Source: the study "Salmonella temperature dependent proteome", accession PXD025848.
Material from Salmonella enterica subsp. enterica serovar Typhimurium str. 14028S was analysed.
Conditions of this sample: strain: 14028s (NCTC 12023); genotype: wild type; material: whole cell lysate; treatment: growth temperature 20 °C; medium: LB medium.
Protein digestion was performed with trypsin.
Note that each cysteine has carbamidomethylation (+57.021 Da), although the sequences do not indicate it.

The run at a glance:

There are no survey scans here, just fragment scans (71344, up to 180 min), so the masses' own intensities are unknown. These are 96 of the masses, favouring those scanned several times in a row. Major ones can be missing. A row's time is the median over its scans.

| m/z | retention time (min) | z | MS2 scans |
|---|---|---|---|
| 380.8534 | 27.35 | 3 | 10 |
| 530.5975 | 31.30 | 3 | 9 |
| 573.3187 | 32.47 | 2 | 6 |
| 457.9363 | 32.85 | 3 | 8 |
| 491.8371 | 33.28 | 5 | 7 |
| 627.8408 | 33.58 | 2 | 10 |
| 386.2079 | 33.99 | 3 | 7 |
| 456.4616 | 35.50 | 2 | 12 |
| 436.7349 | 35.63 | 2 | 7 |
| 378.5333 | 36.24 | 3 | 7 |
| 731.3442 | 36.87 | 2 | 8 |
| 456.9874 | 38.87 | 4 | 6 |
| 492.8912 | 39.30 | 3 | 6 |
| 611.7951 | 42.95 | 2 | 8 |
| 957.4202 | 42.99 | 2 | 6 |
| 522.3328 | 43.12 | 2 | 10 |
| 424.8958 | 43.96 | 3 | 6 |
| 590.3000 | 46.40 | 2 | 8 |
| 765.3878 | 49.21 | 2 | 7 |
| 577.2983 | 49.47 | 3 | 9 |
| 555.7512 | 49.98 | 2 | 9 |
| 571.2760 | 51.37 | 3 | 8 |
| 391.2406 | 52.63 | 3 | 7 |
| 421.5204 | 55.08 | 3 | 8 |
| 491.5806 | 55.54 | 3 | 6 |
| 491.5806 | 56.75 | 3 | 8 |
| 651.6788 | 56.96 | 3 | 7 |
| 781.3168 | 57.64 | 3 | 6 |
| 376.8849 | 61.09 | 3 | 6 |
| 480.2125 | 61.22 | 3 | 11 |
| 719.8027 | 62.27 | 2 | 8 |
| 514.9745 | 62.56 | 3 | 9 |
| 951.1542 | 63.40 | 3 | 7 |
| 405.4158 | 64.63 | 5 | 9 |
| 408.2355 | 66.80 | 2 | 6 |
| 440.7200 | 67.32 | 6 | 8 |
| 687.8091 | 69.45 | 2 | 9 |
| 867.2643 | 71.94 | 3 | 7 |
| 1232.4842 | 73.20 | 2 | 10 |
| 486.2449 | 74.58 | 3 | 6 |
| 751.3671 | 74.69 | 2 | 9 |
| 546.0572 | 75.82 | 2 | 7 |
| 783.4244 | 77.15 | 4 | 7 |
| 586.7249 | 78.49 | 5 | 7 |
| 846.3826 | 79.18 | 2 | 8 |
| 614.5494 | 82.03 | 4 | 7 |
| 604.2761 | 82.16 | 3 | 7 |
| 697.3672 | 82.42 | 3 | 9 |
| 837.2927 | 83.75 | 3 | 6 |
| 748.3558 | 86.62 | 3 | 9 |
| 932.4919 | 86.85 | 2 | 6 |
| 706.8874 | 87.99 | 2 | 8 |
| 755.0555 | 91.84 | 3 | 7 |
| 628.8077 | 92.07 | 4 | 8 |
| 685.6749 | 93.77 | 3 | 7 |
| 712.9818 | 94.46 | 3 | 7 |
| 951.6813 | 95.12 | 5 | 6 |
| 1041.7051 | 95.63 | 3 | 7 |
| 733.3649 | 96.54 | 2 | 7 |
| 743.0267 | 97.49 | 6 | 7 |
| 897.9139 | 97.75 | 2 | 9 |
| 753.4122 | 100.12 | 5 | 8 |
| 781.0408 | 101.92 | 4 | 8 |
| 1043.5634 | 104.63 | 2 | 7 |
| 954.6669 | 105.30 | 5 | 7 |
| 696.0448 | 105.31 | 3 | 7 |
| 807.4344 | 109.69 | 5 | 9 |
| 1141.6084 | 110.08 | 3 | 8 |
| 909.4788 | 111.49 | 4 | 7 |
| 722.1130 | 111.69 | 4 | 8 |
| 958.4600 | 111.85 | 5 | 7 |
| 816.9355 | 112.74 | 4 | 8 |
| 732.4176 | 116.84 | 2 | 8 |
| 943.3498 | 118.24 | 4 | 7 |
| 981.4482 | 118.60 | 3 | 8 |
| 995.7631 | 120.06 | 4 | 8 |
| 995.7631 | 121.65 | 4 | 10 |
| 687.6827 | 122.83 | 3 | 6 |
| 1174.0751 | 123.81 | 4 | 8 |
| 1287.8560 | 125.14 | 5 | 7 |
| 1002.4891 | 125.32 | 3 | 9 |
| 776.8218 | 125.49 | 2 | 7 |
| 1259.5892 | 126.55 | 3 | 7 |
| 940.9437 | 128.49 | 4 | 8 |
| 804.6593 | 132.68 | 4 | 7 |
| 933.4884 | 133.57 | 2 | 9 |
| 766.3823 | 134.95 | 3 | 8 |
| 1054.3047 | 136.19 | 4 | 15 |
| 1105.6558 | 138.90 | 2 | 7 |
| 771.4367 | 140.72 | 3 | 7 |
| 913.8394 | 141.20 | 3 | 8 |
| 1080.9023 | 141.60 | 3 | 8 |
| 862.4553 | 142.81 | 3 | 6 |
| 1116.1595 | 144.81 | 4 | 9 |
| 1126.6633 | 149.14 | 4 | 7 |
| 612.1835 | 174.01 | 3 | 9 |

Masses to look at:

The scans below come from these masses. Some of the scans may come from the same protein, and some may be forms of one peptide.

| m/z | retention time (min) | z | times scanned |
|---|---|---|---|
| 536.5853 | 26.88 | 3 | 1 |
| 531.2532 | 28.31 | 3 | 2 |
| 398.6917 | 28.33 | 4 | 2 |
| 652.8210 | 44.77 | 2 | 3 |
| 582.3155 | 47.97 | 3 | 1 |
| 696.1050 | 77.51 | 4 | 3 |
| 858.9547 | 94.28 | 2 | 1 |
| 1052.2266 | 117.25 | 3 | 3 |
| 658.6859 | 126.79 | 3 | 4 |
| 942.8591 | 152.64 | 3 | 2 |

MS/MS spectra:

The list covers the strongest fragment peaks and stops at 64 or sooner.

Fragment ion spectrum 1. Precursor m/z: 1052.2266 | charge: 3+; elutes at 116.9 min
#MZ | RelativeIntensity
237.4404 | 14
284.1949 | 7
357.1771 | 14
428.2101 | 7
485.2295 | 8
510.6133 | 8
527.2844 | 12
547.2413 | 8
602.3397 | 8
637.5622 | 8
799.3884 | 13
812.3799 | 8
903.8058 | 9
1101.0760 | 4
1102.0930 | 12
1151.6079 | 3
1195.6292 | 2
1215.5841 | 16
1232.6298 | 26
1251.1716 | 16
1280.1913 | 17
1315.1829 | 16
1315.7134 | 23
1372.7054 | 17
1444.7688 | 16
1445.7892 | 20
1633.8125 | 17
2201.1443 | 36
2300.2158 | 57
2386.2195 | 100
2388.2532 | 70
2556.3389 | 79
Peak identities:
* 602.3397 = y5
* 1232.6298 = y11
* 1444.7688 = y13
* 2201.1443 = y20
* 1101.0760 = y20²⁺
* 2300.2158 = y21
* 284.1949 = b3
* 527.2844 = b5
* 1215.5841 = y11-NH3
* 357.1771 = internal-LQD
Likeliest peptide: VALQDAGLSVSDINDVILVGGQTRMPMVQK (about even, 60%)

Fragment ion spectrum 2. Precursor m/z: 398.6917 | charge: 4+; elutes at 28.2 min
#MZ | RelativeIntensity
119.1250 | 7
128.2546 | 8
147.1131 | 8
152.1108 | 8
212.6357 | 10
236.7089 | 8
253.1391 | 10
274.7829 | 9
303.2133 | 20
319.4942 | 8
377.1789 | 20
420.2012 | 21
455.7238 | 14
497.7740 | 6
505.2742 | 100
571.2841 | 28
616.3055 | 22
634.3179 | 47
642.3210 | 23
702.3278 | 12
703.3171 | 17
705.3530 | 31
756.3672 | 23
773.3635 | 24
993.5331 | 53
Peak identities:
* 147.1131 = y1
* 303.2133 = y2
* 152.1108 = y2²⁺
* 505.2742 = y4
* 253.1391 = y4²⁺
* 634.3179 = y5
* 705.3530 = y6
* 702.3278 = b6
* 773.3635 = b7
* 616.3055 = y5-H2O
Likeliest peptide: MVRDAEANAESDRK (almost certain, 99%)

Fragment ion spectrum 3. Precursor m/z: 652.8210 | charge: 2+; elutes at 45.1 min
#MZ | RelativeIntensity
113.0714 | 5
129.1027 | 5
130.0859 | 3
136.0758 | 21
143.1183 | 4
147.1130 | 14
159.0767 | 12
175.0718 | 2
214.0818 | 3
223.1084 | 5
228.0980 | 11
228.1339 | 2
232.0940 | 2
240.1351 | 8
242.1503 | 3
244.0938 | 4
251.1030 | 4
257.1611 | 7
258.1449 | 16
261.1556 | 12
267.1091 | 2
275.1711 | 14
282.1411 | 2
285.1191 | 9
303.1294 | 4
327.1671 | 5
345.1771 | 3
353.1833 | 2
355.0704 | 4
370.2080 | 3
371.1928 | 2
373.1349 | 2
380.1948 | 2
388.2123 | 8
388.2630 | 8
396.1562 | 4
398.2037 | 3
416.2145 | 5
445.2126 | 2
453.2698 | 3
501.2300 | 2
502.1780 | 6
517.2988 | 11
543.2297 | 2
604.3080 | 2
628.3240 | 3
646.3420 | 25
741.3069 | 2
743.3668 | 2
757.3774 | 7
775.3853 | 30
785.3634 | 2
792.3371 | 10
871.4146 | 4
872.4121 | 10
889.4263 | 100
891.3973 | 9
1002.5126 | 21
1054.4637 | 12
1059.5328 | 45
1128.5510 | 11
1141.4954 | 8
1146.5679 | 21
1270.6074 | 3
Peak identities:
* 147.1130 = y1
* 275.1711 = y2
* 517.2988 = y4
* 646.3420 = y5
* 775.3853 = y6
* 889.4263 = y7
* 445.2126 = y7²⁺
* 1002.5126 = y8
* 1059.5328 = y9
* 1146.5679 = y10
* 159.0767 = b2
* 303.1294 = b4
* 416.2145 = b5
* 129.1027 = y1-H2O
* 130.0859 = y1-NH3
* 257.1611 = y2-H2O
* 258.1449 = y2-NH3
* 757.3774 = y6-H2O
* 871.4146 = y7-H2O
* 1128.5510 = y10-H2O
* 228.0980 = b3-H2O
* 285.1191 = b4-H2O
* 398.2037 = b5-H2O
* 1141.4954 = b11-NH3
* 175.0718 = internal-SS
* 214.0818 = internal-SSG-H2O
* 228.1339 = internal-LN
* 232.0940 = internal-SSG
* 242.1503 = internal-IQ
* 244.0938 = internal-NE
* 345.1771 = internal-SSGL
* 353.1833 = internal-EIQ-H2O
* 371.1928 = internal-EIQ
* 373.1349 = internal-NEE
* 502.1780 = internal-NEEE
Likeliest peptide: ASSGLNEEEIQK (almost certain, 99%)

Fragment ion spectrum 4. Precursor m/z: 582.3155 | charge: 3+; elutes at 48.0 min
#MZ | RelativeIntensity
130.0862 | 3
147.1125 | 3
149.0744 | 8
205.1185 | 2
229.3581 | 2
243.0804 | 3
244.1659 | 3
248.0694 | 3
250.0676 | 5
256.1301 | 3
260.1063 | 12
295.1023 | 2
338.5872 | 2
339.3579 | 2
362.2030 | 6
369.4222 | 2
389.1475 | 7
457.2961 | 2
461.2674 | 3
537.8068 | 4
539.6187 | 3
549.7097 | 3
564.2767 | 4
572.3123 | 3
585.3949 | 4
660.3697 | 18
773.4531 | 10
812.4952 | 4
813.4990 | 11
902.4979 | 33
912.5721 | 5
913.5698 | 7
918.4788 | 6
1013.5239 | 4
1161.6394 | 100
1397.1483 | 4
Peak identities:
* 147.1125 = y1
* 362.2030 = y3
* 461.2674 = y4
* 660.3697 = y6
* 773.4531 = y7
* 902.4979 = y8
* 130.0862 = y1-NH3
* 572.3123 = y5-NH3
* 1013.5239 = y9-NH3
* 389.1475 = internal-MQE
Likeliest peptide: AAIEAKMQELAQVSQK (highly likely, 90%)

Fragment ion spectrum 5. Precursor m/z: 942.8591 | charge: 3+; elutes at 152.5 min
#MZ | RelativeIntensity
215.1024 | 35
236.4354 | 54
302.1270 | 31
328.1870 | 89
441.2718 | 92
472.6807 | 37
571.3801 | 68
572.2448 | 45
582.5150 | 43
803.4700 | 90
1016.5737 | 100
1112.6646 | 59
Peak identities:
* 571.3801 = y5
* 803.4700 = y7
* 1016.5737 = y10
* 215.1024 = b2
* 328.1870 = b3
* 441.2718 = b4
Likeliest peptide: DVLLLDVTPLSLGIETMGGVMTPLITK (about even, 60%)

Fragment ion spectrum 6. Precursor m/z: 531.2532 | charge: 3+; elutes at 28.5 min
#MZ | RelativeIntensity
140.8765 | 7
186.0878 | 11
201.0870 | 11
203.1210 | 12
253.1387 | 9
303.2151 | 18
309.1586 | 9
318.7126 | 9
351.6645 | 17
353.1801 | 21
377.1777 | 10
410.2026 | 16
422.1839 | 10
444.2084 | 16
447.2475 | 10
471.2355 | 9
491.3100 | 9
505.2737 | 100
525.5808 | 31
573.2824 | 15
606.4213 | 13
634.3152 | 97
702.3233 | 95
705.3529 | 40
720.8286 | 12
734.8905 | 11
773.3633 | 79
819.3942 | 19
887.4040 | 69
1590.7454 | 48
Same neutral mass as scan 2, in a different charge state and at about the same time. The peaks in common include that scan's b6, b7, y2, y4, y4²⁺, y5 and y6.
Peak identities:
* 303.2151 = y2
* 505.2737 = y4
* 253.1387 = y4²⁺
* 634.3152 = y5
* 705.3529 = y6
* 353.1801 = y6²⁺
* 819.3942 = y7
* 410.2026 = y7²⁺
* 573.2824 = b5
* 702.3233 = b6
* 351.6645 = b6²⁺
* 773.3633 = b7
* 887.4040 = b8
* 444.2084 = b8²⁺
* 203.1210 = a2
* 525.5808 = precursor-NH3³⁺
* 186.0878 = internal-AN
* 201.0870 = internal-AE
Likeliest peptide: MVRDAEANAESDRK (almost certain, 99%)

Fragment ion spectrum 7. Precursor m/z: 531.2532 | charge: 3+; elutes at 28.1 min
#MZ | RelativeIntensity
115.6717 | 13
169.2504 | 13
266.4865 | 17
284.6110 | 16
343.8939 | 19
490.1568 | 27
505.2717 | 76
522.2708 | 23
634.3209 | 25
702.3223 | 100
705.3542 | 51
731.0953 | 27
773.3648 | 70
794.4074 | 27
Same precursor as scan 6 and at about the same time. The peaks in common include that scan's b6, b7, y4, y5 and y6.
Peak identities:
* 505.2717 = y4
* 634.3209 = y5
* 705.3542 = y6
* 702.3223 = b6
* 773.3648 = b7
Likeliest peptide: MVRDAEANAESDRK (highly likely, 90%)

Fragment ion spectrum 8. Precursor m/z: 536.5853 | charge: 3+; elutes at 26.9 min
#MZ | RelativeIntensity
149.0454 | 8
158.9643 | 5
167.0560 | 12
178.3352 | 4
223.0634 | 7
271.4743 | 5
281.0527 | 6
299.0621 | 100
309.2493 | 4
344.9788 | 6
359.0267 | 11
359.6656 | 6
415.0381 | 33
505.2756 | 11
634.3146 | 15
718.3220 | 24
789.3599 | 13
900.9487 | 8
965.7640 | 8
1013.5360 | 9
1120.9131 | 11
Against scan 6, the neutral mass is about 16.00 Da heavier. Recurring here: that scan's y4 and y5. Shifted by that mass, divided by the ion's charge: that scan's b6 to 718.3220, b6²⁺ to 359.6656, b7 to 789.3599.
Peak identities:
* 505.2756 = y4
* 634.3146 = y5
* 718.3220 = b6
* 359.6656 = b6²⁺
* 789.3599 = b7
Likeliest peptide: M(+15.99)VRDAEANAESDRK (highly likely, 90%)

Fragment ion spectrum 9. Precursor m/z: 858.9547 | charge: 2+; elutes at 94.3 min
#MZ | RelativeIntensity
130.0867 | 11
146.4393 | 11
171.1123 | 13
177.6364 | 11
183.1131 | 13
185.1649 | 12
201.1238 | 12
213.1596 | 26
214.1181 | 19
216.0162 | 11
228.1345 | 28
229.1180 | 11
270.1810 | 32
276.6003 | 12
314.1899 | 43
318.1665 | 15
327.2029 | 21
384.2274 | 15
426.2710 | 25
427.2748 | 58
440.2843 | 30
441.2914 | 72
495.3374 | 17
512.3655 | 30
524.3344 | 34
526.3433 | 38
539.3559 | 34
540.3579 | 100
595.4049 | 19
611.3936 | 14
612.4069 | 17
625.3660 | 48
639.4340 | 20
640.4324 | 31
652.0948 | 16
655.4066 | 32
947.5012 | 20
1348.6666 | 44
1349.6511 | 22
Peak identities:
* 947.5012 = y9
* 1348.6666 = y14
* 171.1123 = b2
* 270.1810 = b3
* 130.0867 = y1-NH3
* 201.1238 = y2-NH3
Likeliest peptide: IGVVSADGATTLDGLEAK (about even, 60%)

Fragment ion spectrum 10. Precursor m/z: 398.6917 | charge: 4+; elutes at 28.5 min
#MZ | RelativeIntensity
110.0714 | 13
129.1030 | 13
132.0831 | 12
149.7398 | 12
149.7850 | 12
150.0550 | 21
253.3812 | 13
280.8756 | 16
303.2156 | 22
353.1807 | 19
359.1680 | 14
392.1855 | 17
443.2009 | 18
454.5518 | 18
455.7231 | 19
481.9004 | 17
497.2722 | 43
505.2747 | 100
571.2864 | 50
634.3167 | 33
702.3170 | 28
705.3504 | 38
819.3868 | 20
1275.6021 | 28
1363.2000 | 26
The same precursor as scan 2 and at about the same time. The peaks in common include that scan's b6, y2, y4, y5 and y6.
Peak identities:
* 303.2156 = y2
* 505.2747 = y4
* 634.3167 = y5
* 705.3504 = y6
* 353.1807 = y6²⁺
* 819.3868 = y7
* 454.5518 = y12³⁺
* 702.3170 = b6
* 129.1030 = y1-H2O
* 359.1680 = internal-SDR
Likeliest peptide: MVRDAEANAESDRK (almost certain, 99%)

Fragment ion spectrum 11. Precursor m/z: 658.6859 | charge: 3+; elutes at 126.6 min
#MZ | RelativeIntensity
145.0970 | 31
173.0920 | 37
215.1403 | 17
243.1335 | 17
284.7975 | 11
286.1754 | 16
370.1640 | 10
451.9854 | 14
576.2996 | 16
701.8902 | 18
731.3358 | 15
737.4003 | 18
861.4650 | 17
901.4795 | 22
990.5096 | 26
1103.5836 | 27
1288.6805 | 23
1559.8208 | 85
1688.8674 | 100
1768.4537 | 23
Peak identities:
* 576.2996 = y5
* 861.4650 = y8
* 990.5096 = y9
* 1103.5836 = y10
* 1288.6805 = y12
* 1559.8208 = y15
* 1688.8674 = y16
* 901.4795 = y17²⁺
* 173.0920 = b2
* 286.1754 = b3
* 145.0970 = a2
* 215.1403 = internal-IE-CO
* 243.1335 = internal-IE
Likeliest peptide: TAIESALNALETALKGEDK (highly likely, 90%)

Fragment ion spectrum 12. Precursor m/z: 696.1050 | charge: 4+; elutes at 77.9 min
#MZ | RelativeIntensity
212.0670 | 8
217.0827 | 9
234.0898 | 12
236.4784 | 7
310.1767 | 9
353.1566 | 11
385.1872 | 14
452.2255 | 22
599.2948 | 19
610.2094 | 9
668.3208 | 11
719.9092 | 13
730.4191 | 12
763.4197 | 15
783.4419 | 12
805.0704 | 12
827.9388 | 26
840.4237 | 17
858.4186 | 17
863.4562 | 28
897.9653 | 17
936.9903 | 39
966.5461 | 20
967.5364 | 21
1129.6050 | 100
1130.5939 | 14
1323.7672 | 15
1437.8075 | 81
Peak identities:
* 730.4191 = y6
* 966.5461 = y8
* 1437.8075 = y13
* 783.4419 = y14²⁺
* 353.1566 = b3
* 452.2255 = b4
* 599.2948 = b5
* 668.3208 = b6-H2O
* 385.1872 = b7-H2O²⁺
Likeliest peptide: HSQVFSTAEDNQSAVTIHVLQGERK (highly likely, 90%)

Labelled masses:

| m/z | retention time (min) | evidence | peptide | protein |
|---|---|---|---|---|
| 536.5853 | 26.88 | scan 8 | M(+15.99)VRDAEANAESDRK | dnaK |
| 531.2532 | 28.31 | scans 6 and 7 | MVRDAEANAESDRK | dnaK |
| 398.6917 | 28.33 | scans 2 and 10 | MVRDAEANAESDRK | dnaK |
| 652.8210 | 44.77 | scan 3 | ASSGLNEEEIQK | dnaK |
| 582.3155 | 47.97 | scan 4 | AAIEAKMQELAQVSQK | dnaK |
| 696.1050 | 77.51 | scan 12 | HSQVFSTAEDNQSAVTIHVLQGERK | dnaK |
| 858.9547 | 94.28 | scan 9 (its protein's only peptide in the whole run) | IGVVSADGATTLDGLEAK (uncertain) | ybiJ, if the peptide is right (rests on one peptide) |
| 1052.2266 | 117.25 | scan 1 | VALQDAGLSVSDINDVILVGGQTRMPMVQK (uncertain) | dnaK, if the peptide is right |
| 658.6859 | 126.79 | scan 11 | TAIESALNALETALKGEDK | dnaK |
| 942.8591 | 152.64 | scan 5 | DVLLLDVTPLSLGIETMGGVMTPLITK (uncertain) | dnaK, if the peptide is right |

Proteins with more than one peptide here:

- Scans 2, 3, 4, 6, 7, 8, 10, 11 and 12: 5 peptides of Chaperone protein DnaK (dnaK, Q56073). These scans cover residues 422-446, 503-528 and 563-597 of its 638 residues. Scans 1 and 5 may belong here too.